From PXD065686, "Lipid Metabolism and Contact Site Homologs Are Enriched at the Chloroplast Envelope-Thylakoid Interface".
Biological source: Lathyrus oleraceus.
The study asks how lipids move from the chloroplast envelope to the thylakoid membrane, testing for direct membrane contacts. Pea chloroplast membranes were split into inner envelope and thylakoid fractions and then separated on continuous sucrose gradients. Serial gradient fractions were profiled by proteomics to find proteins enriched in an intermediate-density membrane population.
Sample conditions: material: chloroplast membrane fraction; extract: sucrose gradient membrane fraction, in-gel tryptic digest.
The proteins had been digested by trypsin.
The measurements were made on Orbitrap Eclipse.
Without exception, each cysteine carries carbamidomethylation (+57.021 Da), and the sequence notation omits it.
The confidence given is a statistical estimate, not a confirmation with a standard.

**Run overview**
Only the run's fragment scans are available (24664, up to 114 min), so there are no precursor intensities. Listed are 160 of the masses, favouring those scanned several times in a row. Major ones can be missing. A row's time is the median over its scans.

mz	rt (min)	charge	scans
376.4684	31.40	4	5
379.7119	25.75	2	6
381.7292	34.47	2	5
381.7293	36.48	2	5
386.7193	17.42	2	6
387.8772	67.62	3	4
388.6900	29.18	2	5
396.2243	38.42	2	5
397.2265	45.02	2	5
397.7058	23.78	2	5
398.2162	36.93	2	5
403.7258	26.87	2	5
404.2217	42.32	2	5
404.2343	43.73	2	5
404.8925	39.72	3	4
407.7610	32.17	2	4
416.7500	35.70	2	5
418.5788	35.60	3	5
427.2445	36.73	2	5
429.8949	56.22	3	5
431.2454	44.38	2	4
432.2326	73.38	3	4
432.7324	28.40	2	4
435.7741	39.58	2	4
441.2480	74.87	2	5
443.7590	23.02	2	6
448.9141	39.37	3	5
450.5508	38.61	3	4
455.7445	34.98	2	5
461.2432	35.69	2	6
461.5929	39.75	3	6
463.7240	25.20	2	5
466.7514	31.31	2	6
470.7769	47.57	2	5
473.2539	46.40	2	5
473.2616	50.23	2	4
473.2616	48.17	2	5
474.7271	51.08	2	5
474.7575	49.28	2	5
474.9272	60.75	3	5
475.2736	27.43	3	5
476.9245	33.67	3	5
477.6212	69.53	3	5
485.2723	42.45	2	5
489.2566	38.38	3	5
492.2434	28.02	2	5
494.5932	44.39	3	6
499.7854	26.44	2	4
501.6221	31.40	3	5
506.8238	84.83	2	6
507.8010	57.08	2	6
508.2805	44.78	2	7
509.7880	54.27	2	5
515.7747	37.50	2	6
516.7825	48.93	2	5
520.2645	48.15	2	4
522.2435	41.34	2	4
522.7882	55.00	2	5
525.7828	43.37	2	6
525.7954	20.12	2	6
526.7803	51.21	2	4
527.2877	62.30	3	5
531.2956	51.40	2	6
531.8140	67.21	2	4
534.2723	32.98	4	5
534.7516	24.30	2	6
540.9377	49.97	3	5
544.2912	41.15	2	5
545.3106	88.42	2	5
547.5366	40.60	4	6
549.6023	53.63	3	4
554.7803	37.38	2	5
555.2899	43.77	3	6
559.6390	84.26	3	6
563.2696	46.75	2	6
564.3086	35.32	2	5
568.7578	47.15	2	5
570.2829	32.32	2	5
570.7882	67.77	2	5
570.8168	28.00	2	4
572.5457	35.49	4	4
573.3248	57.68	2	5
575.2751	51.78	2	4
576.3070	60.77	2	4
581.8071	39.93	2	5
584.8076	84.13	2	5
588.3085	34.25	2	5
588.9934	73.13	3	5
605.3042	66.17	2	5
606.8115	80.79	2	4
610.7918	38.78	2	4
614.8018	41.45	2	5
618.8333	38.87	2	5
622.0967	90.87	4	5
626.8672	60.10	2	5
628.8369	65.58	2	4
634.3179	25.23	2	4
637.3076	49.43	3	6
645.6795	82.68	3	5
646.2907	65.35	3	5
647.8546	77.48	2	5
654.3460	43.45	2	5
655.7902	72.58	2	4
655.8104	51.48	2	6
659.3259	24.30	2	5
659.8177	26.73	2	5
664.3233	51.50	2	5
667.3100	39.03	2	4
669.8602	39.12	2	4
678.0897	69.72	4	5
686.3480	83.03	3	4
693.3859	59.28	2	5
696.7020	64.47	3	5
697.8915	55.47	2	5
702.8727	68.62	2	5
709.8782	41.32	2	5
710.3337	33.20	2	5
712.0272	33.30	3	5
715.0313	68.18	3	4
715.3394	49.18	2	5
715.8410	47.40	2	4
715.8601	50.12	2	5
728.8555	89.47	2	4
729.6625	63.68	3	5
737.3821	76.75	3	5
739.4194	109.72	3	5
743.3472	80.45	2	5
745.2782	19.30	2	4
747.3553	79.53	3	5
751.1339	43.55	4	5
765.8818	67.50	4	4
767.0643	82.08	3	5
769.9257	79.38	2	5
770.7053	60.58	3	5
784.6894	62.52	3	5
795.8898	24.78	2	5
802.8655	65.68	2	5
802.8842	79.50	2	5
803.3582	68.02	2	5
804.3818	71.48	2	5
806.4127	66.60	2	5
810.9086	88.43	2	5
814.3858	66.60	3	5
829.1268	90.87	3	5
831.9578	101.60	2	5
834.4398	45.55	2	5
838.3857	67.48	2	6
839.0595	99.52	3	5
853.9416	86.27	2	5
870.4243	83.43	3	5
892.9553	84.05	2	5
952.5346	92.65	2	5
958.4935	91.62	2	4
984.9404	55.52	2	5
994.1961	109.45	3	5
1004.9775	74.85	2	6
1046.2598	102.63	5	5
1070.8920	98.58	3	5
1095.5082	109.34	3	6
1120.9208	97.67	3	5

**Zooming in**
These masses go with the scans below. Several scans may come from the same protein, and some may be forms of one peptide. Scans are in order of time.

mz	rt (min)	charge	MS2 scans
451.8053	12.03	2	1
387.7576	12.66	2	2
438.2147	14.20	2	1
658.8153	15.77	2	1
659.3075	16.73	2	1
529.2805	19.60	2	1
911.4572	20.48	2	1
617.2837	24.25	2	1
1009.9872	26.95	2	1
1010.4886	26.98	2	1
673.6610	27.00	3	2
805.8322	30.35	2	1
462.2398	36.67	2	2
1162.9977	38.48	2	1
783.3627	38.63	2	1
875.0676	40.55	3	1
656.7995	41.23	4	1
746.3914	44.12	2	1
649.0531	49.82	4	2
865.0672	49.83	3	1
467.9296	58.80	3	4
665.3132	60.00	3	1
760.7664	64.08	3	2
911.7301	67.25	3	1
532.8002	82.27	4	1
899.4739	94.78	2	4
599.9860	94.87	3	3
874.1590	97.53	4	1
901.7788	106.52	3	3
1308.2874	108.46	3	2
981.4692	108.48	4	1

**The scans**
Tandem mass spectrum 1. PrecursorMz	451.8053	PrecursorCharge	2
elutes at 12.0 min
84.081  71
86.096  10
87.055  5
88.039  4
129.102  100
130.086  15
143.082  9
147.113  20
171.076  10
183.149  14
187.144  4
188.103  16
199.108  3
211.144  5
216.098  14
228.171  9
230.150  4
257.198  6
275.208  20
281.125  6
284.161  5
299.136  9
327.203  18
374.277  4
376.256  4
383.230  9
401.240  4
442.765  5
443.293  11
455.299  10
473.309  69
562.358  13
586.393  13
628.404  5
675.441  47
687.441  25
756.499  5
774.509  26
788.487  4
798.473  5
First choice: KVLSTVKK (confidence 0.99)
Assignments: [(147.113, "y1"), (275.208, "y2"), (374.277, "y3"), (562.358, "y5"), (675.441, "y6"), (774.509, "y7"), (228.171, "b2"), (628.404, "b6"), (756.499, "b7"), (129.102, "y1-H2O"), (130.086, "y1-NH3"), (257.198, "y2-H2O"), (211.144, "b2-NH3"), (443.293, "parent-NH3 2+"), (401.240, "internal VLST"), (84.081, "immonium K-NH3"), (86.096, "immonium L/I")]
Likely co-fragmented peptide: NTTIPTKK (2+, m/z 451.77): b2 216.098, y3 376.256, y4 473.309, y5 586.393, y6 687.441, y7 788.487

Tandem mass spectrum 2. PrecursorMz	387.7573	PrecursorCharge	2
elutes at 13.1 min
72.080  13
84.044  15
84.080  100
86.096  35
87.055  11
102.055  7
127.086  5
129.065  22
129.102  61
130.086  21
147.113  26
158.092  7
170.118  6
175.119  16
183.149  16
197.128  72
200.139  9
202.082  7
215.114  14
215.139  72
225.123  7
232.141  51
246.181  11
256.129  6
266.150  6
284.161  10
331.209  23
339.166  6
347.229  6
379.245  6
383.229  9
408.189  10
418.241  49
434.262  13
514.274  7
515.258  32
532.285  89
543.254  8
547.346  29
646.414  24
Compared with scan 1, the neutral mass is about 128.10 Da lighter. The peaks in common include that scan's y1. Moved by the same mass: that scan's y3 to 246.181 (y2 here), y5 to 434.262 (y4 here), y6 to 547.346 (y5 here), y7 to 646.414 (y6 here).
First choice: KVLSTVK (confidence 0.99)
Assignments: [(147.113, "y1"), (246.181, "y2"), (347.229, "y3"), (434.262, "y4"), (547.346, "y5"), (646.414, "y6"), (129.102, "y1-H2O"), (130.086, "y1-NH3"), (379.245, "parent-NH3 2+"), (72.080, "immonium V"), (84.080, "immonium K-NH3"), (86.096, "immonium L/I")]

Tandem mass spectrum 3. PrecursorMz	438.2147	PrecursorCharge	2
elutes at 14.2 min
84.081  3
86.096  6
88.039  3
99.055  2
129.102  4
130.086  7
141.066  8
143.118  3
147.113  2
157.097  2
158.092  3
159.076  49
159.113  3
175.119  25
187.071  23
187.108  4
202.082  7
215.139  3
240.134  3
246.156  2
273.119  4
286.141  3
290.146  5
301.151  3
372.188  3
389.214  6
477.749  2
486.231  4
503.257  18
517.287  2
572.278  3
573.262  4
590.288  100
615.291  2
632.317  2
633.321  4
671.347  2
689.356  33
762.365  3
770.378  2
First choice: DAVSNVDR (confidence 0.99)
Assignments: [(175.119, "y1"), (290.146, "y2"), (389.214, "y3"), (503.257, "y4"), (590.288, "y5"), (689.356, "y6"), (187.071, "b2"), (286.141, "b3"), (158.092, "y1-NH3"), (273.119, "y2-NH3"), (372.188, "y3-NH3"), (486.231, "y4-NH3"), (572.278, "y5-H2O"), (573.262, "y5-NH3"), (671.347, "y6-H2O"), (88.039, "a1"), (159.076, "a2"), (159.113, "internal VS-CO"), (187.108, "internal VS"), (202.082, "internal SN"), (301.151, "internal VSN")]

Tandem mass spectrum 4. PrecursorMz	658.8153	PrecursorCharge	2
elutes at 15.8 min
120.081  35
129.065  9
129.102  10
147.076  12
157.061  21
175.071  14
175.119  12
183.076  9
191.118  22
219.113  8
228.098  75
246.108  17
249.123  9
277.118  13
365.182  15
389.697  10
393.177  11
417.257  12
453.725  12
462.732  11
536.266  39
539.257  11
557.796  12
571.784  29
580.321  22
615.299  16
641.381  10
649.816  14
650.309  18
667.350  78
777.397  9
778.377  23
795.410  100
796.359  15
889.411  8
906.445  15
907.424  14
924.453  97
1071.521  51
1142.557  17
First choice: SSAFEQSYNRK (confidence 0.99)
Assignments: [(417.257, "y3"), (580.321, "y4"), (667.350, "y5"), (795.410, "y6"), (924.453, "y7"), (462.732, "y7 2+"), (1071.521, "y8"), (536.266, "y8 2+"), (1142.557, "y9"), (571.784, "y9 2+"), (615.299, "y10 2+"), (175.071, "b2"), (246.108, "b3"), (393.177, "b4"), (129.102, "y1-H2O"), (777.397, "y6-H2O"), (778.377, "y6-NH3"), (389.697, "y6-NH3 2+"), (906.445, "y7-H2O"), (907.424, "y7-NH3"), (453.725, "y7-H2O 2+"), (157.061, "b2-H2O"), (228.098, "b3-H2O"), (147.076, "a2"), (365.182, "a4"), (649.816, "parent-H2O 2+"), (191.118, "internal AF-CO"), (219.113, "internal AF"), (249.123, "internal FE-CO"), (277.118, "internal FE"), (120.081, "immonium F")]

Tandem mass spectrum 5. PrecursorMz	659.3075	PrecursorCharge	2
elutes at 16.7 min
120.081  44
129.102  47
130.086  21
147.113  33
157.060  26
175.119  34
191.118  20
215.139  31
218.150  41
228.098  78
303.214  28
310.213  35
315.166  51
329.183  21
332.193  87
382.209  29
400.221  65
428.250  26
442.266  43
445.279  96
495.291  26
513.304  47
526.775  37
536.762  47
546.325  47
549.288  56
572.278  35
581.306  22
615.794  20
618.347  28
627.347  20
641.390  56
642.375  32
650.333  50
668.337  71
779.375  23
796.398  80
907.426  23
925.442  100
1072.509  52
Compared with scan 4, this peptide measures about 0.98 Da heavier. Shifted by that mass: scan 4's y4 to 581.306, y5 to 668.337, y6 to 796.398, y7 to 925.442, y8 to 1072.509.
First choice: SSAFEQSYN[+0.9840]RK (confidence 0.98)
Assignments: [(147.113, "y1"), (303.214, "y2"), (581.306, "y4"), (668.337, "y5"), (796.398, "y6"), (925.442, "y7"), (1072.509, "y8"), (536.762, "y8 2+"), (572.278, "y9 2+"), (615.794, "y10 2+"), (129.102, "y1-H2O"), (130.086, "y1-NH3"), (650.333, "y5-H2O"), (779.375, "y6-NH3"), (907.426, "y7-H2O"), (157.060, "b2-H2O"), (228.098, "b3-H2O"), (120.081, "immonium F")]

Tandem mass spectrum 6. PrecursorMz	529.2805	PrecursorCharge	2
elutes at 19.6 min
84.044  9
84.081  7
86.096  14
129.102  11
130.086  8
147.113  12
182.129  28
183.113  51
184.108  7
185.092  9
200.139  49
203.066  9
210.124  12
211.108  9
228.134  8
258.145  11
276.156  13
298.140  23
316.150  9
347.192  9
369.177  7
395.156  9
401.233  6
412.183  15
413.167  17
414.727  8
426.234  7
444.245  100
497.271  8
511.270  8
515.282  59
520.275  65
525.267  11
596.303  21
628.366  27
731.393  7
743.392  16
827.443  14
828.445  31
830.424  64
First choice: QVSDIAPAEK (confidence 0.99)
Assignments: [(147.113, "y1"), (276.156, "y2"), (347.192, "y3"), (444.245, "y4"), (515.282, "y5"), (258.145, "y5 2+"), (628.366, "y6"), (743.392, "y7"), (830.424, "y8"), (228.134, "b2"), (129.102, "y1-H2O"), (130.086, "y1-NH3"), (426.234, "y4-H2O"), (497.271, "y5-H2O"), (210.124, "b2-H2O"), (211.108, "b2-NH3"), (298.140, "b3-NH3"), (412.183, "b4-H2O"), (413.167, "b4-NH3"), (525.267, "b5-H2O"), (596.303, "b6-H2O"), (200.139, "a2"), (520.275, "parent-H2O 2+"), (203.066, "internal SD"), (316.150, "internal SDI"), (369.177, "internal APAE"), (84.044, "immonium E-H2O"), (84.081, "immonium K-NH3"), (86.096, "immonium L/I")]

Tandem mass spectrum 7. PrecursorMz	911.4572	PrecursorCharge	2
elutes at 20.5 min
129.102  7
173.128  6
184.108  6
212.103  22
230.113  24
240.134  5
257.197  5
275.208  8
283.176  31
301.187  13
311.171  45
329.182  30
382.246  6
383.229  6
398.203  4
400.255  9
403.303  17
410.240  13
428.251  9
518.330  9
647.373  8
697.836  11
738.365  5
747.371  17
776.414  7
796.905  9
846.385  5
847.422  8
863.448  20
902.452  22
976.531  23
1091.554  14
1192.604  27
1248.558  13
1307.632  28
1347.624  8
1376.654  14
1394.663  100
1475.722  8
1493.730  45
First choice: AGTVVSDTDLSEEDKKK (confidence 0.99)
Assignments: [(275.208, "y2"), (403.303, "y3"), (518.330, "y4"), (647.373, "y5"), (776.414, "y6"), (863.448, "y7"), (976.531, "y8"), (1091.554, "y9"), (1192.604, "y10"), (1307.632, "y11"), (1394.663, "y12"), (697.836, "y12 2+"), (1493.730, "y13"), (747.371, "y13 2+"), (796.905, "y14 2+"), (847.422, "y15 2+"), (230.113, "b3"), (329.182, "b4"), (428.251, "b5"), (846.385, "b9"), (129.102, "y1-H2O"), (257.197, "y2-H2O"), (1376.654, "y12-H2O"), (1475.722, "y13-H2O"), (738.365, "y13-H2O 2+"), (212.103, "b3-H2O"), (311.171, "b4-H2O"), (410.240, "b5-H2O"), (301.187, "a4"), (400.255, "a5"), (902.452, "parent-H2O 2+")]

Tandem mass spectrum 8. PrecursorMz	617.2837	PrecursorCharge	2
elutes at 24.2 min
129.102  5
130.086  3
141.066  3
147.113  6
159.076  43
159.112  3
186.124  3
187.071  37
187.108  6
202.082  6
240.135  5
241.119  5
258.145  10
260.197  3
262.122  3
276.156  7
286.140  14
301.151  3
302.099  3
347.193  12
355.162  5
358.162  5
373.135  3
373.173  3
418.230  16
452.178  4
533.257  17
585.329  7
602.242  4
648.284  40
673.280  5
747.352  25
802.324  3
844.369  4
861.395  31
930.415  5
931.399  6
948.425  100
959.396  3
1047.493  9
First choice: DAVSNVDDAAEK (confidence 0.99)
Assignments: [(147.113, "y1"), (276.156, "y2"), (347.193, "y3"), (418.230, "y4"), (533.257, "y5"), (648.284, "y6"), (747.352, "y7"), (861.395, "y8"), (948.425, "y9"), (1047.493, "y10"), (187.071, "b2"), (286.140, "b3"), (373.173, "b4"), (129.102, "y1-H2O"), (130.086, "y1-NH3"), (844.369, "y8-NH3"), (930.415, "y9-H2O"), (931.399, "y9-NH3"), (355.162, "b4-H2O"), (159.076, "a2"), (258.145, "a3"), (159.112, "internal VS-CO"), (187.108, "internal VS"), (202.082, "internal SN"), (301.151, "internal VSN"), (302.099, "internal DDA"), (373.135, "internal DDAA")]

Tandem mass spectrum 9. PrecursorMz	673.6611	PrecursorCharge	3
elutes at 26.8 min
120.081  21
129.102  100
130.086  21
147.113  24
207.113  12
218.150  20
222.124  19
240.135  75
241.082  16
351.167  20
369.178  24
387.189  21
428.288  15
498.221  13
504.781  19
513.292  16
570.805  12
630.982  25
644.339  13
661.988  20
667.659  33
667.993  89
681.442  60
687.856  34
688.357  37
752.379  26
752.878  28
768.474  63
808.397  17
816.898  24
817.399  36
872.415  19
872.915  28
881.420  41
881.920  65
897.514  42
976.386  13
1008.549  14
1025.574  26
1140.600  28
First choice: EKEEESFDQESPRPIAK (confidence 0.99)
Assignments: [(147.113, "y1"), (218.150, "y2"), (428.288, "y4"), (681.442, "y6"), (768.474, "y7"), (897.514, "y8"), (1025.574, "y9"), (513.292, "y9 2+"), (1140.600, "y10"), (570.805, "y10 2+"), (644.339, "y11 2+"), (687.856, "y12 2+"), (752.379, "y13 2+"), (816.898, "y14 2+"), (881.420, "y15 2+"), (387.189, "b3"), (129.102, "y1-H2O"), (130.086, "y1-NH3"), (1008.549, "y9-NH3"), (504.781, "y9-NH3 2+"), (872.415, "y15-H2O 2+"), (240.135, "b2-H2O"), (369.178, "b3-H2O"), (498.221, "b4-H2O"), (976.386, "b8-H2O"), (667.659, "parent-H2O 3+"), (120.081, "immonium F"), (688.357, "y12 2+ iso1"), (752.878, "y13 2+ iso1"), (817.399, "y14 2+ iso1"), (872.915, "y15-H2O 2+ iso1"), (881.920, "y15 2+ iso1")]

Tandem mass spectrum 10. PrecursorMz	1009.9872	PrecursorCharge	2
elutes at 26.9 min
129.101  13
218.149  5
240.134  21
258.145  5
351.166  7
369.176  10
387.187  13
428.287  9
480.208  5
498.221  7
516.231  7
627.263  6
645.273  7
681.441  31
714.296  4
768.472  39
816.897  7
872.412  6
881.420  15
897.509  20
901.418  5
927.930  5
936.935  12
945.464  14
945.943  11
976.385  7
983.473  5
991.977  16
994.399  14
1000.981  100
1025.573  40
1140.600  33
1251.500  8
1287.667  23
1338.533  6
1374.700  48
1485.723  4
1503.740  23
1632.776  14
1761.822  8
Same neutral mass as scan 9, in a different charge state and at about the same time. Recurring here: that scan's y4, y6, y7, y8, y9, y10, y14 2+ and y15 2+.
First choice: EKEEESFDQESPRPIAK (confidence 0.99)
Assignments: [(218.149, "y2"), (428.287, "y4"), (681.441, "y6"), (768.472, "y7"), (897.509, "y8"), (1025.573, "y9"), (1140.600, "y10"), (1287.667, "y11"), (1374.700, "y12"), (1503.740, "y13"), (1632.776, "y14"), (816.897, "y14 2+"), (1761.822, "y15"), (881.420, "y15 2+"), (945.464, "y16 2+"), (258.145, "b2"), (387.187, "b3"), (516.231, "b4"), (645.273, "b5"), (994.399, "b8"), (1251.500, "b10"), (1338.533, "b11"), (901.418, "b15 2+"), (936.935, "b16 2+"), (129.101, "y1-H2O"), (1485.723, "y13-H2O"), (872.412, "y15-H2O 2+"), (240.134, "b2-H2O"), (369.176, "b3-H2O"), (498.221, "b4-H2O"), (627.263, "b5-H2O"), (714.296, "b6-H2O"), (976.385, "b8-H2O"), (927.930, "b16-H2O 2+"), (1000.981, "parent-H2O 2+")]

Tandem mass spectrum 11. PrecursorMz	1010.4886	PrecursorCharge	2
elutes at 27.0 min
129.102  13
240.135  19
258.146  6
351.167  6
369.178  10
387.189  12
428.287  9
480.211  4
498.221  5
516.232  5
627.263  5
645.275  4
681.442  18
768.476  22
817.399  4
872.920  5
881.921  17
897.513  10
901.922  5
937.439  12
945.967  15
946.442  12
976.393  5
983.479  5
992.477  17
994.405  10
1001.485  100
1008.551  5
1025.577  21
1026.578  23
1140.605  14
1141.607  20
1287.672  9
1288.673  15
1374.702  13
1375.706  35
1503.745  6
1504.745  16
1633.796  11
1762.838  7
First choice: EKEEESFDQESPRPIAK with an M+1 precursor (confidence 0.99)
Assignments: [(428.287, "y4"), (681.442, "y6"), (768.476, "y7"), (897.513, "y8"), (1025.577, "y9"), (1140.605, "y10"), (1287.672, "y11"), (1374.702, "y12"), (1503.745, "y13"), (258.146, "b2"), (387.189, "b3"), (516.232, "b4"), (645.275, "b5"), (994.405, "b8"), (129.102, "y1-H2O"), (1008.551, "y9-NH3"), (240.135, "b2-H2O"), (369.178, "b3-H2O"), (498.221, "b4-H2O"), (627.263, "b5-H2O"), (976.393, "b8-H2O"), (1001.485, "parent-NH3 2+"), (1026.578, "y9 iso1"), (1141.607, "y10 iso1"), (1288.673, "y11 iso1"), (1375.706, "y12 iso1"), (1504.745, "y13 iso1")]

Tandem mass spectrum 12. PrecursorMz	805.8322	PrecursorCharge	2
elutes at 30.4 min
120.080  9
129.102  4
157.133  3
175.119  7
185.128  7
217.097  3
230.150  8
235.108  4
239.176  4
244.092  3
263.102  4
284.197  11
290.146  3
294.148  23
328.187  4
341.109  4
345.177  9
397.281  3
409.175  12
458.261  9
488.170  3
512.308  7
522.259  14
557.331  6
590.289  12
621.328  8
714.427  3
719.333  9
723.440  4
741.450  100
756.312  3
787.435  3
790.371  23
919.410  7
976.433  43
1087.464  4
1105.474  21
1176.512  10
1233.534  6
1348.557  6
First choice: FDN[+0.9840]GAEGEAESNVDR (confidence 0.99)
Assignments: [(175.119, "y1"), (290.146, "y2"), (590.289, "y5"), (719.333, "y6"), (790.371, "y7"), (919.410, "y8"), (976.433, "y9"), (1105.474, "y10"), (1176.512, "y11"), (1233.534, "y12"), (1348.557, "y13"), (263.102, "b2"), (1087.464, "y10-H2O"), (235.108, "a2"), (244.092, "internal N[+0.9840]GA"), (120.080, "immonium F")]

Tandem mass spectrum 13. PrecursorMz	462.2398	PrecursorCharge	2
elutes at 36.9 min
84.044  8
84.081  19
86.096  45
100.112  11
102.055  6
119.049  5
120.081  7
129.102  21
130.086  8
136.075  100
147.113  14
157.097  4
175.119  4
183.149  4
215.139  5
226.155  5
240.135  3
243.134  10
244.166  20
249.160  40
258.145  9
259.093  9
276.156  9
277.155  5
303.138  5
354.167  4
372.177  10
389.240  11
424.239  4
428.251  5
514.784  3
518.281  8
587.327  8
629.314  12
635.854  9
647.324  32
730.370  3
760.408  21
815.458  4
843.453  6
First choice: YLEELEK (confidence 0.99)
Assignments: [(147.113, "y1"), (276.156, "y2"), (389.240, "y3"), (518.281, "y4"), (647.324, "y5"), (760.408, "y6"), (277.155, "b2"), (129.102, "y1-H2O"), (130.086, "y1-NH3"), (258.145, "y2-H2O"), (629.314, "y5-H2O"), (249.160, "a2"), (215.139, "internal LE-CO"), (243.134, "internal LE"), (259.093, "internal EE"), (354.167, "internal LEE-H2O"), (372.177, "internal LEE"), (84.044, "immonium E-H2O"), (84.081, "immonium K-NH3"), (86.096, "immonium L/I"), (102.055, "immonium E"), (136.075, "immonium Y")]

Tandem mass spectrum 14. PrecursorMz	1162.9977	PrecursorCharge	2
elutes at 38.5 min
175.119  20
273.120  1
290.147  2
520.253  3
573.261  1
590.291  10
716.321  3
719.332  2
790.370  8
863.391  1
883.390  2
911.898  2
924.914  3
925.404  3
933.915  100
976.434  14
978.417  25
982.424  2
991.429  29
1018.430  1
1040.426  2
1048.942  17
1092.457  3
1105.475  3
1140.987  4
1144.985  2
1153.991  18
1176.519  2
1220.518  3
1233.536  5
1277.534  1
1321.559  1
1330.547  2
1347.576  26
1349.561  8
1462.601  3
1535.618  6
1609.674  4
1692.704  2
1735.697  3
Compared with scan 12, the neutral mass is about 714.33 Da heavier. Shared peaks include that scan's y2, y5, y6, y7, y9, y10, y11 and y12.
First choice: VEDDTRFDNGAEGEAESNVDR (confidence 0.99)
Assignments: [(175.119, "y1"), (290.147, "y2"), (590.291, "y5"), (719.332, "y6"), (790.370, "y7"), (976.434, "y9"), (1105.475, "y10"), (1176.519, "y11"), (1233.536, "y12"), (1347.576, "y13"), (1462.601, "y14"), (1609.674, "y15"), (883.390, "y16 2+"), (933.915, "y17 2+"), (991.429, "y18 2+"), (1048.942, "y19 2+"), (716.321, "b6"), (863.391, "b7"), (978.417, "b8"), (1092.457, "b9"), (1220.518, "b11"), (1349.561, "b12"), (1535.618, "b14"), (1735.697, "b16"), (1018.430, "b19 2+"), (273.120, "y2-NH3"), (573.261, "y5-NH3"), (1330.547, "y13-NH3"), (924.914, "y17-H2O 2+"), (925.404, "y17-NH3 2+"), (982.424, "y18-H2O 2+"), (1040.426, "y19-NH3 2+"), (1321.559, "a12"), (1153.991, "parent-H2O 2+"), (520.253, "internal DTRF")]

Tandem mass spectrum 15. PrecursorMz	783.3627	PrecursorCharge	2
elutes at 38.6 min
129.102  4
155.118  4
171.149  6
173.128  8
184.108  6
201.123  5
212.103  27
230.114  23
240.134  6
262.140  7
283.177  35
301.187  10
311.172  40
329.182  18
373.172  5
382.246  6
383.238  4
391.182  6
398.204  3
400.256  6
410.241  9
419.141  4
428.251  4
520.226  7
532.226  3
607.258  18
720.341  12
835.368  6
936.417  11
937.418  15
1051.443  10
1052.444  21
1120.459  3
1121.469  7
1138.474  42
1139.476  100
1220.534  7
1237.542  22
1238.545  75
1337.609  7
Against scan 7, this peptide measures about 256.19 Da lighter. Shared peaks include that scan's b3, b4 and b5. Shifted by that mass: that scan's y4 to 262.140 (y2 here), y5 to 391.182 (y3 here), y6 to 520.226 (y4 here), y7 to 607.258 (y5 here), y8 to 720.341 (y6 here).
First choice: AGTVVSDTDLSEEDK (confidence 0.99)
Assignments: [(262.140, "y2"), (391.182, "y3"), (520.226, "y4"), (607.258, "y5"), (720.341, "y6"), (835.368, "y7"), (936.417, "y8"), (1051.443, "y9"), (1138.474, "y10"), (1237.542, "y11"), (230.114, "b3"), (329.182, "b4"), (428.251, "b5"), (129.102, "y1-H2O"), (373.172, "y3-H2O"), (1120.459, "y10-H2O"), (212.103, "b3-H2O"), (311.172, "b4-H2O"), (410.241, "b5-H2O"), (301.187, "a4"), (400.256, "a5"), (173.128, "internal TV-CO"), (201.123, "internal TV"), (419.141, "internal SDTD")]

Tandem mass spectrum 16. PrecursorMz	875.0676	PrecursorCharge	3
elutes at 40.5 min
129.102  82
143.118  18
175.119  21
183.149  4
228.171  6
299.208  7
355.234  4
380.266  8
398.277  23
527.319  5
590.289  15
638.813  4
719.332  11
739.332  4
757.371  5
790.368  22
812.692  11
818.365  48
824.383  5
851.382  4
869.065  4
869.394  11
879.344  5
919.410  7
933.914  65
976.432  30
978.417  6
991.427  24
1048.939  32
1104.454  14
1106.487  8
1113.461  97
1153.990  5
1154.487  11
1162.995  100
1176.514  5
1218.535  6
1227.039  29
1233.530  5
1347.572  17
Relative to scan 14, this peptide measures about 298.20 Da heavier. The peaks in common include scan 14's y7, y9, y11, y12, y13, y17 2+, y18 2+ and y19 2+.
First choice: AVKVEDDTRFDNGAEGEAESNVDR (confidence 0.99)
Assignments: [(175.119, "y1"), (590.289, "y5"), (719.332, "y6"), (790.368, "y7"), (919.410, "y8"), (976.432, "y9"), (1176.514, "y11"), (1233.530, "y12"), (1347.572, "y13"), (933.914, "y17 2+"), (991.427, "y18 2+"), (1048.939, "y19 2+"), (1113.461, "y20 2+"), (1162.995, "y21 2+"), (1227.039, "y22 2+"), (818.365, "y22 3+"), (851.382, "y23 3+"), (299.208, "b3"), (398.277, "b4"), (527.319, "b5"), (757.371, "b7"), (638.813, "b11 2+"), (824.383, "b15 2+"), (1104.454, "y20-H2O 2+"), (1153.990, "y21-H2O 2+"), (1154.487, "y21-NH3 2+"), (1218.535, "y22-NH3 2+"), (380.266, "b4-H2O"), (143.118, "a2"), (869.065, "parent-H2O 3+"), (869.394, "parent-NH3 3+"), (228.171, "internal VK")]

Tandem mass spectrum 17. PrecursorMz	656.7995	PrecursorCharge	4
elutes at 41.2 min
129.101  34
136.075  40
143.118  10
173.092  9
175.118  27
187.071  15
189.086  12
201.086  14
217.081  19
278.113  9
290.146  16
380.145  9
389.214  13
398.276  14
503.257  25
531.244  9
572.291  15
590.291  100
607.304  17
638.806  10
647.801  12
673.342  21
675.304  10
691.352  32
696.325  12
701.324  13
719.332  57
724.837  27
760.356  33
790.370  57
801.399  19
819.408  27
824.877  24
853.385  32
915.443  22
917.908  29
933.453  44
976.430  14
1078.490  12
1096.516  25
Compared with scan 16, this peptide measures about 0.99 Da heavier. Recurring here: scan 16's b4, b11 2+, y1, y5, y6, y7 and y9. Shifted by that mass, divided by the ion's charge: scan 16's b15 2+ to 824.877.
First choice: AVKVEDDTRFDN[+0.9840]GAEGEAESNVDR (confidence 0.95)
Assignments: [(175.118, "y1"), (290.146, "y2"), (389.214, "y3"), (503.257, "y4"), (590.291, "y5"), (719.332, "y6"), (790.370, "y7"), (976.430, "y9"), (398.276, "b4"), (638.806, "b11 2+"), (696.325, "b12 2+"), (724.837, "b13 2+"), (760.356, "b14 2+"), (824.877, "b15 2+"), (853.385, "b16 2+"), (917.908, "b17 2+"), (701.324, "y6-H2O"), (572.291, "b10-H2O 2+"), (143.118, "a2"), (173.092, "internal AE-CO"), (187.071, "internal EG"), (189.086, "internal DT-CO"), (201.086, "internal AE"), (217.081, "internal DT")]

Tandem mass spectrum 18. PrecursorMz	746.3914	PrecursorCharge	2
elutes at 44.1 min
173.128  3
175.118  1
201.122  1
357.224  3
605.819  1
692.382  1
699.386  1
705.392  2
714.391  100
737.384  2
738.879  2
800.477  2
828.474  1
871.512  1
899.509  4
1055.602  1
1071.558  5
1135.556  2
First choice: SIRPNLFAPSM[+15.9949]SR (confidence 0.90)
Assignments: [(175.118, "y1"), (1135.556, "y10"), (201.122, "b2"), (357.224, "b3"), (828.474, "b7"), (899.509, "b8"), (1071.558, "y10-CH4SO"), (173.128, "a2"), (800.477, "a7"), (871.512, "a8"), (714.391, "parent-CH4SO 2+"), (737.384, "parent-H2O 2+")]

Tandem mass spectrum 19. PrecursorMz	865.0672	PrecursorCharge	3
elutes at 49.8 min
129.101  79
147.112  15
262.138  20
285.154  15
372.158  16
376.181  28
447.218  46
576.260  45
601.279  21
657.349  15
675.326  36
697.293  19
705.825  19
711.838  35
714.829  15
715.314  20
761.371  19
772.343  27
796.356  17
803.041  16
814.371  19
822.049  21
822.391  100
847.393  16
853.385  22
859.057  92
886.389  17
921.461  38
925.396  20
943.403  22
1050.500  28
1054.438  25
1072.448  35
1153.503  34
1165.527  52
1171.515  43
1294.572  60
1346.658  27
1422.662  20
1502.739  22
First choice: EGGGGGGKDVEEVKEDEVFVEANDK (confidence 0.99)
Assignments: [(147.112, "y1"), (262.138, "y2"), (376.181, "y3"), (447.218, "y4"), (576.260, "y5"), (675.326, "y6"), (822.391, "y7"), (921.461, "y8"), (1050.500, "y9"), (1165.527, "y10"), (1294.572, "y11"), (1422.662, "y12"), (711.838, "y12 2+"), (761.371, "y13 2+"), (803.041, "y23 3+"), (822.049, "y24 3+"), (814.371, "b10"), (943.403, "b11"), (1072.448, "b12"), (1171.515, "b13"), (714.829, "b15 2+"), (772.343, "b16 2+"), (886.389, "b18 2+"), (129.101, "y1-H2O"), (697.293, "b9-H2O"), (796.356, "b10-H2O"), (925.396, "b11-H2O"), (1054.438, "b12-H2O"), (1153.503, "b13-H2O"), (705.825, "b15-H2O 2+"), (859.057, "parent-H2O 3+")]

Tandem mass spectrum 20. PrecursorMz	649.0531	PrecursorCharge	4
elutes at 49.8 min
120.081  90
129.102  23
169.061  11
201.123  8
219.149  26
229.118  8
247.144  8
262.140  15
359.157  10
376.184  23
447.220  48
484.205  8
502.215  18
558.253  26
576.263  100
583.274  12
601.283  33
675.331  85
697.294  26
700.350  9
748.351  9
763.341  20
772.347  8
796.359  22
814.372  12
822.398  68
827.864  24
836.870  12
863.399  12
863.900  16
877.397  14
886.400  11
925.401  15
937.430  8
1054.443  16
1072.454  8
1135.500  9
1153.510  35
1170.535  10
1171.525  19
Same neutral mass as scan 19, at another charge and at about the same time. The peaks in common include scan 19's b16 2+, b18 2+, y2, y3, y4, y5, y6 and y7.
First choice: EGGGGGGKDVEEVKEDEVFVEANDK (confidence 0.99)
Assignments: [(262.140, "y2"), (376.184, "y3"), (447.220, "y4"), (576.263, "y5"), (675.331, "y6"), (822.398, "y7"), (583.274, "y10 2+"), (814.372, "b10"), (1072.454, "b12"), (1171.525, "b13"), (772.347, "b16 2+"), (836.870, "b17 2+"), (558.253, "b17 3+"), (886.400, "b18 2+"), (129.102, "y1-H2O"), (359.157, "y3-NH3"), (169.061, "b2-H2O"), (697.294, "b9-H2O"), (796.359, "b10-H2O"), (925.401, "b11-H2O"), (1054.443, "b12-H2O"), (1153.510, "b13-H2O"), (763.341, "b16-H2O 2+"), (827.864, "b17-H2O 2+"), (877.397, "b18-H2O 2+"), (201.123, "internal VE-CO"), (219.149, "internal VF-CO"), (229.118, "internal VE"), (247.144, "internal VF"), (502.215, "internal KEDE"), (120.081, "immonium F")]

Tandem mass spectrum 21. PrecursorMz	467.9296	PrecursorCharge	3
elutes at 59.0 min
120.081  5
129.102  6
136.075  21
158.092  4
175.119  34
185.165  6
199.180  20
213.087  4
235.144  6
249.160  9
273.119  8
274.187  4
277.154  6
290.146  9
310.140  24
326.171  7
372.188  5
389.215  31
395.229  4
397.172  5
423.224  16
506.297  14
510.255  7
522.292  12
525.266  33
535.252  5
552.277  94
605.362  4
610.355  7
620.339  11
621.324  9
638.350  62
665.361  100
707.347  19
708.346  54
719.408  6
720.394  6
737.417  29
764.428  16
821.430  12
First choice: KSPPDIVLYVDR (confidence 0.99)
Assignments: [(175.119, "y1"), (290.146, "y2"), (389.215, "y3"), (552.277, "y4"), (665.361, "y5"), (764.428, "y6"), (525.266, "b5"), (638.350, "b6"), (737.417, "b7"), (158.092, "y1-NH3"), (273.119, "y2-NH3"), (372.188, "y3-NH3"), (535.252, "y4-NH3"), (620.339, "b6-H2O"), (621.324, "b6-NH3"), (719.408, "b7-H2O"), (720.394, "b7-NH3"), (610.355, "a6"), (213.087, "internal PD"), (249.160, "internal LY-CO"), (277.154, "internal LY"), (310.140, "internal PPD"), (326.171, "internal PDI"), (397.172, "internal SPPD"), (423.224, "internal PPDI"), (522.292, "internal PPDIV"), (136.075, "immonium Y")]

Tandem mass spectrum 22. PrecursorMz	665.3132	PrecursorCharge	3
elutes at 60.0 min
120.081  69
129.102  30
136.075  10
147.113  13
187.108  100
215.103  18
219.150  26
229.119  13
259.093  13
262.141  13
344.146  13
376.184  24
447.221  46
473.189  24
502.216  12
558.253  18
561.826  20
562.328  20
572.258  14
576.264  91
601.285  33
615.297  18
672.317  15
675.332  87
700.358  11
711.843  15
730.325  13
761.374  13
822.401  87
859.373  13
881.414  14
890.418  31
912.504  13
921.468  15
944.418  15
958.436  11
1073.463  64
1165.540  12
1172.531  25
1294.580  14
Relative to scan 19, the neutral mass is about 599.26 Da lighter. Recurring here: scan 19's y5, y6, y7, y8, y10, y11, y12 2+ and y13 2+. Moved by the same mass: scan 19's b10 to 215.103 (b2 here), b11 to 344.146 (b3 here), b12 to 473.189 (b4 here), b13 to 572.258 (b5 here).
First choice: DVEEVKEDEVFVEANDK (confidence 0.99)
Assignments: [(147.113, "y1"), (262.141, "y2"), (376.184, "y3"), (447.221, "y4"), (576.264, "y5"), (675.332, "y6"), (822.401, "y7"), (921.468, "y8"), (1165.540, "y10"), (1294.580, "y11"), (711.843, "y12 2+"), (761.374, "y13 2+"), (890.418, "y15 2+"), (215.103, "b2"), (344.146, "b3"), (473.189, "b4"), (572.258, "b5"), (700.358, "b6"), (944.418, "b8"), (1073.463, "b9"), (1172.531, "b10"), (129.102, "y1-H2O"), (558.253, "y5-H2O"), (881.414, "y15-H2O 2+"), (187.108, "a2"), (229.119, "internal VE"), (259.093, "internal EE"), (502.216, "internal KEDE"), (120.081, "immonium F")]

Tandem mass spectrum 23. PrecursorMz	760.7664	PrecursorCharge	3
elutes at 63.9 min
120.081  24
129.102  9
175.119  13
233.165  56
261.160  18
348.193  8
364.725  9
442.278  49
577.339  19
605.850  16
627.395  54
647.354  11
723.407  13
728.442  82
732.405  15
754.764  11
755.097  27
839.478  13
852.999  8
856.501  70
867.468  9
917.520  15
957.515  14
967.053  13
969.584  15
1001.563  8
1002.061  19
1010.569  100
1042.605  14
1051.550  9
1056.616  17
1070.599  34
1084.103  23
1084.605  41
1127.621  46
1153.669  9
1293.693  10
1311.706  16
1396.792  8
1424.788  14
First choice: LFSVERPAGLGPSLQTGKPAVR (confidence 0.99)
Assignments: [(175.119, "y1"), (442.278, "y4"), (627.395, "y6"), (728.442, "y7"), (364.725, "y7 2+"), (856.501, "y8"), (969.584, "y9"), (1056.616, "y10"), (1153.669, "y11"), (577.339, "y11 2+"), (605.850, "y12 2+"), (852.999, "y17 2+"), (917.520, "y18 2+"), (967.053, "y19 2+"), (1010.569, "y20 2+"), (1084.103, "y21 2+"), (261.160, "b2"), (348.193, "b3"), (732.405, "b6"), (957.515, "b9"), (1070.599, "b10"), (1127.621, "b11"), (1311.706, "b13"), (1424.788, "b14"), (839.478, "y8-NH3"), (1001.563, "y20-H2O 2+"), (1002.061, "y20-NH3 2+"), (1293.693, "b13-H2O"), (647.354, "b13-H2O 2+"), (233.165, "a2"), (1042.605, "a10"), (1396.792, "a14"), (754.764, "parent-H2O 3+"), (755.097, "parent-NH3 3+"), (120.081, "immonium F"), (1084.605, "y21 2+ iso1")]

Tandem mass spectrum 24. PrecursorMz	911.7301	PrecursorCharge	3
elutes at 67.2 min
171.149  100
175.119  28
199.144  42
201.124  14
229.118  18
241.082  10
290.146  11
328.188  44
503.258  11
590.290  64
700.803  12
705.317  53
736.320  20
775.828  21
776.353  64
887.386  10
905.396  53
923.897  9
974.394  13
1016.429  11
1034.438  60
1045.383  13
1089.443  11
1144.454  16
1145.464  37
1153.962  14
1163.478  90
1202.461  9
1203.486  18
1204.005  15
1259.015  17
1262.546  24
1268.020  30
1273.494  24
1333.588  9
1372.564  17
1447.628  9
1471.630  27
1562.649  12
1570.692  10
First choice: VVEVEDDTHFDNAVEEEADSNVDR (confidence 0.99)
Assignments: [(175.119, "y1"), (290.146, "y2"), (503.258, "y4"), (590.290, "y5"), (705.317, "y6"), (776.353, "y7"), (905.396, "y8"), (1034.438, "y9"), (1163.478, "y10"), (1262.546, "y11"), (1333.588, "y12"), (1447.628, "y13"), (1562.649, "y14"), (923.897, "y16 2+"), (1089.443, "y19 2+"), (1153.962, "y20 2+"), (1203.486, "y21 2+"), (1268.020, "y22 2+"), (199.144, "b2"), (328.188, "b3"), (887.386, "b8"), (700.803, "b12 2+"), (1471.630, "b13"), (736.320, "b13 2+"), (1570.692, "b14"), (1016.429, "y9-H2O"), (1145.464, "y10-H2O"), (1259.015, "y22-H2O 2+"), (171.149, "a2"), (201.124, "internal VE-CO"), (229.118, "internal VE")]

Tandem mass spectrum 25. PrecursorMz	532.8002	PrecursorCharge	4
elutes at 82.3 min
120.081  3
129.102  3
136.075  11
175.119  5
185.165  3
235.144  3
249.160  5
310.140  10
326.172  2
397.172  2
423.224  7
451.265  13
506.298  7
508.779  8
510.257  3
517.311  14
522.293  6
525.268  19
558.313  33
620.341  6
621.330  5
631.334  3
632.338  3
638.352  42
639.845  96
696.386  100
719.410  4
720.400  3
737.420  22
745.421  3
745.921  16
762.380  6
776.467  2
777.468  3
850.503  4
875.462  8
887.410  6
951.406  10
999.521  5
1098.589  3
Compared with scan 21, this peptide measures about 726.40 Da heavier. The peaks in common include that scan's b5, b6, b7 and y1.
First choice: KSPPDIVLYVDRLDLQTR (confidence 0.99)
Assignments: [(175.119, "y1"), (517.311, "y4"), (632.338, "y5"), (745.421, "y6"), (451.265, "y7 2+"), (508.779, "y8 2+"), (558.313, "y9 2+"), (639.845, "y10 2+"), (696.386, "y11 2+"), (745.921, "y12 2+"), (525.268, "b5"), (638.352, "b6"), (737.420, "b7"), (850.503, "b8"), (999.521, "y8-NH3"), (1098.589, "y9-NH3"), (631.334, "y10-NH3 2+"), (620.341, "b6-H2O"), (621.330, "b6-NH3"), (719.410, "b7-H2O"), (720.400, "b7-NH3"), (310.140, "internal PPD"), (326.172, "internal PDI"), (397.172, "internal SPPD"), (423.224, "internal PPDI"), (522.293, "internal PPDIV"), (136.075, "immonium Y")]

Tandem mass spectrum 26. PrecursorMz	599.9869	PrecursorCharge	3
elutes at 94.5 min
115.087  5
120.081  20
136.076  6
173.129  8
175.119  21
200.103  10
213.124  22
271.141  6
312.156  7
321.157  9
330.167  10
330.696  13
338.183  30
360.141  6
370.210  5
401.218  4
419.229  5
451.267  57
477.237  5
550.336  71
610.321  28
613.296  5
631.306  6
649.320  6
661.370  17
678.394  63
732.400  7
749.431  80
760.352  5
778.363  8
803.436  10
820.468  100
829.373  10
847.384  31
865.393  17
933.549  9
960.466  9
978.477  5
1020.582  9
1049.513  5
First choice: LGFTTEESIAAQVLYR (confidence 0.99)
Assignments: [(175.119, "y1"), (338.183, "y2"), (451.267, "y3"), (550.336, "y4"), (678.394, "y5"), (749.431, "y6"), (820.468, "y7"), (933.549, "y8"), (1020.582, "y9"), (419.229, "b4"), (649.320, "b6"), (778.363, "b7"), (865.393, "b8"), (978.477, "b9"), (1049.513, "b10"), (321.157, "y2-NH3"), (661.370, "y5-NH3"), (732.400, "y6-NH3"), (803.436, "y7-NH3"), (401.218, "b4-H2O"), (631.306, "b6-H2O"), (760.352, "b7-H2O"), (847.384, "b8-H2O"), (960.466, "b9-H2O"), (200.103, "internal AQ"), (271.141, "internal AAQ"), (312.156, "internal ESI-H2O"), (330.167, "internal ESI"), (360.141, "internal TEE"), (370.210, "internal AAQV"), (120.081, "immonium F"), (136.076, "immonium Y")]

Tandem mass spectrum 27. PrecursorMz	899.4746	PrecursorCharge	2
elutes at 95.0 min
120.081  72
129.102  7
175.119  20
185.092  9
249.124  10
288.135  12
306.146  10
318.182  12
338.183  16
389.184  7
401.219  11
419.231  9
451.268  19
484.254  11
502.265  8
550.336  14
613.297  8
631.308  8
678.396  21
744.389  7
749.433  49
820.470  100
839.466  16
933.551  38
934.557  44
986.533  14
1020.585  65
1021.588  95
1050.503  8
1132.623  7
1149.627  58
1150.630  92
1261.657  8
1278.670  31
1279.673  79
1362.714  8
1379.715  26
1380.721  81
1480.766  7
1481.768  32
The same neutral mass as scan 26, at another charge and at about the same time. Shared peaks include that scan's y2, y3, y4, y5, y6, y7, y8 and y9.
First choice: LGFTTEESIAAQVLYR (confidence 0.99)
Assignments: [(175.119, "y1"), (338.183, "y2"), (451.268, "y3"), (550.336, "y4"), (678.396, "y5"), (749.433, "y6"), (820.470, "y7"), (933.551, "y8"), (1020.585, "y9"), (1149.627, "y10"), (1278.670, "y11"), (1379.715, "y12"), (1480.766, "y13"), (318.182, "b3"), (419.231, "b4"), (401.219, "b4-H2O"), (502.265, "b5-H2O"), (631.308, "b6-H2O"), (249.124, "internal FT"), (288.135, "internal GFT-H2O"), (306.146, "internal GFT"), (120.081, "immonium F"), (934.557, "y8 iso1")]

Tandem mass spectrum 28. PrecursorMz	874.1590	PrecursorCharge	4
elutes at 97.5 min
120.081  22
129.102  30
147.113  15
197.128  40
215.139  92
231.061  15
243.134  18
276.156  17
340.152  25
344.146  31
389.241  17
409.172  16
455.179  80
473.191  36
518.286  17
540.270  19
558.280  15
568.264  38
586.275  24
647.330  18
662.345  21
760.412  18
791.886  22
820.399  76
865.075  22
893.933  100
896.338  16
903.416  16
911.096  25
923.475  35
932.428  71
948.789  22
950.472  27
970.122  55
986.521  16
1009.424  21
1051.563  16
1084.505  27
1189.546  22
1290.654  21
Against scan 13, this peptide measures about 2570.14 Da heavier. Recurring here: scan 13's y1, y2, y3, y4, y5 and y6.
First choice: EIDDLLSDSKDESM[+15.9949]IFGGSDSANKYLEELEK (confidence 0.99)
Assignments: [(147.113, "y1"), (276.156, "y2"), (389.241, "y3"), (518.286, "y4"), (647.330, "y5"), (760.412, "y6"), (923.475, "y7"), (1051.563, "y8"), (662.345, "y11 2+"), (791.886, "y14 2+"), (820.399, "y15 2+"), (893.933, "y16 2+"), (950.472, "y17 2+"), (1189.546, "y21 2+"), (865.075, "y23 3+"), (903.416, "y24 3+"), (932.428, "y25 3+"), (970.122, "y26 3+"), (1084.505, "y29 3+"), (243.134, "b2"), (473.191, "b4"), (586.275, "b5"), (129.102, "y1-H2O"), (340.152, "b3-H2O"), (455.179, "b4-H2O"), (568.264, "b5-H2O"), (215.139, "a2"), (558.280, "a5"), (231.061, "internal DD"), (344.146, "internal IDD"), (120.081, "immonium F")]

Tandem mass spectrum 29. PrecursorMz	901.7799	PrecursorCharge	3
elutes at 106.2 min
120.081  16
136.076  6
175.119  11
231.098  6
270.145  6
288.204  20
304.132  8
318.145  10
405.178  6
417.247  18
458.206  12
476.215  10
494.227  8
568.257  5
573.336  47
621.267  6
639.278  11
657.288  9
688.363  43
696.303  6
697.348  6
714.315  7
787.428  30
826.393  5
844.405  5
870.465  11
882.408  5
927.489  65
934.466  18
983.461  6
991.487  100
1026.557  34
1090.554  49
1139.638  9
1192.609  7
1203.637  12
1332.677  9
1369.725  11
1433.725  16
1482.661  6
First choice: TSFSAYGPATTSVTEIVGM[+15.9949]VDGVEIR (confidence 0.99)
Assignments: [(175.119, "y1"), (288.204, "y2"), (417.247, "y3"), (573.336, "y5"), (688.363, "y6"), (787.428, "y7"), (934.466, "y8"), (991.487, "y9"), (1090.554, "y10"), (1203.637, "y11"), (1332.677, "y12"), (1433.725, "y13"), (494.227, "b5"), (657.288, "b6"), (714.315, "b7"), (882.408, "b9"), (983.461, "b10"), (870.465, "y8-CH4SO"), (927.489, "y9-CH4SO"), (1026.557, "y10-CH4SO"), (1139.638, "y11-CH4SO"), (1369.725, "y13-CH4SO"), (318.145, "b3-H2O"), (405.178, "b4-H2O"), (476.215, "b5-H2O"), (639.278, "b6-H2O"), (696.303, "b7-H2O"), (1482.661, "b15-H2O"), (231.098, "internal TE"), (270.145, "internal PAT"), (304.132, "internal VGM[+15.9949]"), (120.081, "immonium F"), (136.076, "immonium Y")]

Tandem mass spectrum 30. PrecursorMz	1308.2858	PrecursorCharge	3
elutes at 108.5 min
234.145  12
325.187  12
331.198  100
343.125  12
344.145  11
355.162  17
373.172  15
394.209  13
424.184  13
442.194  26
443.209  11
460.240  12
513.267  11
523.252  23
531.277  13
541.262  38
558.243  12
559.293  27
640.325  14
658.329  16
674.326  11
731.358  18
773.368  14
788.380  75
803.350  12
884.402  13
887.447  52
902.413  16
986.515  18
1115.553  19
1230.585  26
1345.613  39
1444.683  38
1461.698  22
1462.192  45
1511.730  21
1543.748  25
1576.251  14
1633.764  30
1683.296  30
First choice: VGSESVVDEVGSSFETIEKGDEVVVDDEVVGGDVEPSK (confidence 0.90)
Assignments: [(234.145, "y2"), (331.198, "y3"), (460.240, "y4"), (731.358, "y7"), (788.380, "y8"), (887.447, "y9"), (986.515, "y10"), (1115.553, "y11"), (1230.585, "y12"), (1345.613, "y13"), (1444.683, "y14"), (1543.748, "y15"), (1461.698, "y28 2+"), (373.172, "b4"), (773.368, "b8"), (902.413, "b9"), (443.209, "y4-NH3"), (355.162, "b4-H2O"), (442.194, "b5-H2O"), (541.262, "b6-H2O"), (640.325, "b7-H2O"), (884.402, "b9-H2O"), (344.145, "internal VDE"), (1462.192, "y28 2+ iso1")]

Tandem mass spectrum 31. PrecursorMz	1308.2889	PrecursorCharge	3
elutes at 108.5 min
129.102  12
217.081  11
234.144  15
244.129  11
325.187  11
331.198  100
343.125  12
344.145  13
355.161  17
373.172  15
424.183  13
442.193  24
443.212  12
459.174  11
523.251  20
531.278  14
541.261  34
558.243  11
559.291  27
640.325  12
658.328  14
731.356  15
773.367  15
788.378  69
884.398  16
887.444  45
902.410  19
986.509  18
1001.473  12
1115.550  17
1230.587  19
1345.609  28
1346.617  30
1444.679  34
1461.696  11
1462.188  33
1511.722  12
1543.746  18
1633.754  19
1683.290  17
The same precursor as scan 30 and at about the same time. Shared peaks include that scan's y9, y10, y11, y12, y13, y14, y15 and y28 2+.
First choice: VGSESVVDEVGSSFETIEKGDEVVVDDEVVGGDVEPSK (confidence 0.90)
Assignments: [(234.144, "y2"), (331.198, "y3"), (731.356, "y7"), (788.378, "y8"), (887.444, "y9"), (986.509, "y10"), (1115.550, "y11"), (1230.587, "y12"), (1345.609, "y13"), (1444.679, "y14"), (1543.746, "y15"), (1461.696, "y28 2+"), (244.129, "b3"), (373.172, "b4"), (773.367, "b8"), (902.410, "b9"), (1001.473, "b10"), (443.212, "y4-NH3"), (355.161, "b4-H2O"), (442.193, "b5-H2O"), (541.261, "b6-H2O"), (640.325, "b7-H2O"), (884.398, "b9-H2O"), (129.102, "a2"), (217.081, "internal SE"), (344.145, "internal VDE"), (459.174, "internal VDDE"), (1346.617, "y13 iso1"), (1462.188, "y28 2+ iso1")]

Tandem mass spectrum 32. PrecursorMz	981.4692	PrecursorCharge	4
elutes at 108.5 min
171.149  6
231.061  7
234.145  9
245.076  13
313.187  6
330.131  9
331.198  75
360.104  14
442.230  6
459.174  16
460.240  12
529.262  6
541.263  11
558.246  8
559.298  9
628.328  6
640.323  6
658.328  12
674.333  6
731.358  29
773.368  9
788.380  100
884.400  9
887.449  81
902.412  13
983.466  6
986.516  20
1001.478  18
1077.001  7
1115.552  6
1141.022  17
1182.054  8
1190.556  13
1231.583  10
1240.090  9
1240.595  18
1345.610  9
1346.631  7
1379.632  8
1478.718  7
The same neutral mass as scan 31, in a different charge state and at about the same time. Shared peaks include that scan's y2, y3, y7, y8, y9, y10, y11 and y13.
First choice: VGSESVVDEVGSSFETIEKGDEVVVDDEVVGGDVEPSK (confidence 0.99)
Assignments: [(234.145, "y2"), (331.198, "y3"), (460.240, "y4"), (674.333, "y6"), (731.358, "y7"), (788.380, "y8"), (887.449, "y9"), (986.516, "y10"), (1115.552, "y11"), (1345.610, "y13"), (773.368, "b8"), (902.412, "b9"), (1001.478, "b10"), (1379.632, "b14"), (1141.022, "b22 2+"), (1190.556, "b23 2+"), (1240.090, "b24 2+"), (313.187, "y3-H2O"), (442.230, "y4-H2O"), (541.263, "b6-H2O"), (884.400, "b9-H2O"), (983.466, "b10-H2O"), (1231.583, "b24-NH3 2+"), (231.061, "internal DD"), (245.076, "internal DE"), (330.131, "internal VDD"), (360.104, "internal DDE"), (459.174, "internal VDDE"), (1240.595, "b24 2+ iso1")]

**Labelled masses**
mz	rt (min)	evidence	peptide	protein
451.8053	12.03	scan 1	KVLSTVKK	AIG1-type G domain-containing protein (A0A9D4VKW4)
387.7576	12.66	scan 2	KVLSTVK	AIG1-type G domain-containing protein (A0A9D4VKW4)
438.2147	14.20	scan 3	DAVSNVDR	AIG1-type G domain-containing protein (A0A9D4VKW4)
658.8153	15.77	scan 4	SSAFEQSYNRK	AIG1-type G domain-containing protein (A0A9D4VKW4)
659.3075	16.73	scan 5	SSAFEQSYN[+0.9840]RK	AIG1-type G domain-containing protein (A0A9D4VKW4)
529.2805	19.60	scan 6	QVSDIAPAEK	AIG1-type G domain-containing protein (A0A9D4VKW4)
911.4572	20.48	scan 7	AGTVVSDTDLSEEDKKK	AIG1-type G domain-containing protein (A0A9D4VKW4)
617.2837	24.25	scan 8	DAVSNVDDAAEK	AIG1-type G domain-containing protein (A0A9D4VKW4) (or a close relative)
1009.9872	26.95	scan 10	EKEEESFDQESPRPIAK	AIG1-type G domain-containing protein (A0A9D4VKW4)
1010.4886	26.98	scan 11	EKEEESFDQESPRPIAK with an M+1 precursor	AIG1-type G domain-containing protein (A0A9D4VKW4)
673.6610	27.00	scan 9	EKEEESFDQESPRPIAK	AIG1-type G domain-containing protein (A0A9D4VKW4)
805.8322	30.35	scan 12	FDN[+0.9840]GAEGEAESNVDR	AIG1-type G domain-containing protein (A0A9D4VKW4)
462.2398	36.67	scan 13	YLEELEK	AIG1-type G domain-containing protein (A0A9D4VKW4)
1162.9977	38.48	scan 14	VEDDTRFDNGAEGEAESNVDR	AIG1-type G domain-containing protein (A0A9D4VKW4)
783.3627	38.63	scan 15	AGTVVSDTDLSEEDK	AIG1-type G domain-containing protein (A0A9D4VKW4)
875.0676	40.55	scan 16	AVKVEDDTRFDNGAEGEAESNVDR	AIG1-type G domain-containing protein (A0A9D4VKW4)
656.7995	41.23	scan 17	AVKVEDDTRFDN[+0.9840]GAEGEAESNVDR	AIG1-type G domain-containing protein (A0A9D4VKW4)
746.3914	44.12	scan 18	SIRPNLFAPSM[+15.9949]SR	AIG1-type G domain-containing protein (A0A9D4VKW4)
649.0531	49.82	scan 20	EGGGGGGKDVEEVKEDEVFVEANDK	AIG1-type G domain-containing protein (A0A9D4VKW4)
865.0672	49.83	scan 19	EGGGGGGKDVEEVKEDEVFVEANDK	AIG1-type G domain-containing protein (A0A9D4VKW4)
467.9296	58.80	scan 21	KSPPDIVLYVDR	AIG1-type G domain-containing protein (A0A9D4VKW4)
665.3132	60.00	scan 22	DVEEVKEDEVFVEANDK	AIG1-type G domain-containing protein (A0A9D4VKW4)
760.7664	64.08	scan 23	LFSVERPAGLGPSLQTGKPAVR	AIG1-type G domain-containing protein (A0A9D4VKW4)
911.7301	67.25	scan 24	VVEVEDDTHFDNAVEEEADSNVDR	AIG1-type G domain-containing protein (A0A9D4VKW4)
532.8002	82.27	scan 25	KSPPDIVLYVDRLDLQTR	AIG1-type G domain-containing protein (A0A9D4VKW4)
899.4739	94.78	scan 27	LGFTTEESIAAQVLYR	AIG1-type G domain-containing protein (A0A9D4VKW4)
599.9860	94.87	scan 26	LGFTTEESIAAQVLYR	AIG1-type G domain-containing protein (A0A9D4VKW4)
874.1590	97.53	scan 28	EIDDLLSDSKDESM[+15.9949]IFGGSDSANKYLEELEK	AIG1-type G domain-containing protein (A0A9D4VKW4)
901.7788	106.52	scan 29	TSFSAYGPATTSVTEIVGM[+15.9949]VDGVEIR	AIG1-type G domain-containing protein (A0A9D4VKW4)
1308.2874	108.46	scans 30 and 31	VGSESVVDEVGSSFETIEKGDEVVVDDEVVGGDVEPSK	AIG1-type G domain-containing protein (A0A9D4VKW4)
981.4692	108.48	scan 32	VGSESVVDEVGSSFETIEKGDEVVVDDEVVGGDVEPSK	AIG1-type G domain-containing protein (A0A9D4VKW4)

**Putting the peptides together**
- Scans 1, 2, 3, 4, 5, 6, 7, 8, 9, 10, 11, 12, 13, 14, 15, 16, 17, 18, 19, 20, 21, 22, 23, 24, 25, 26, 27, 28, 29, 30, 31 and 32: 24 peptides of AIG1-type G domain-containing protein (KIW84_071688, A0A9D4VKW4). These scans cover residues 59-75, 99-123, 246-283, 342-351, 422-441, 514-537, 562-585, 606-636, 706-757, 775-790, 852-877, 886-903 and 907-924 of its 1467 residues. 1 of the peptides could also come from a close relative.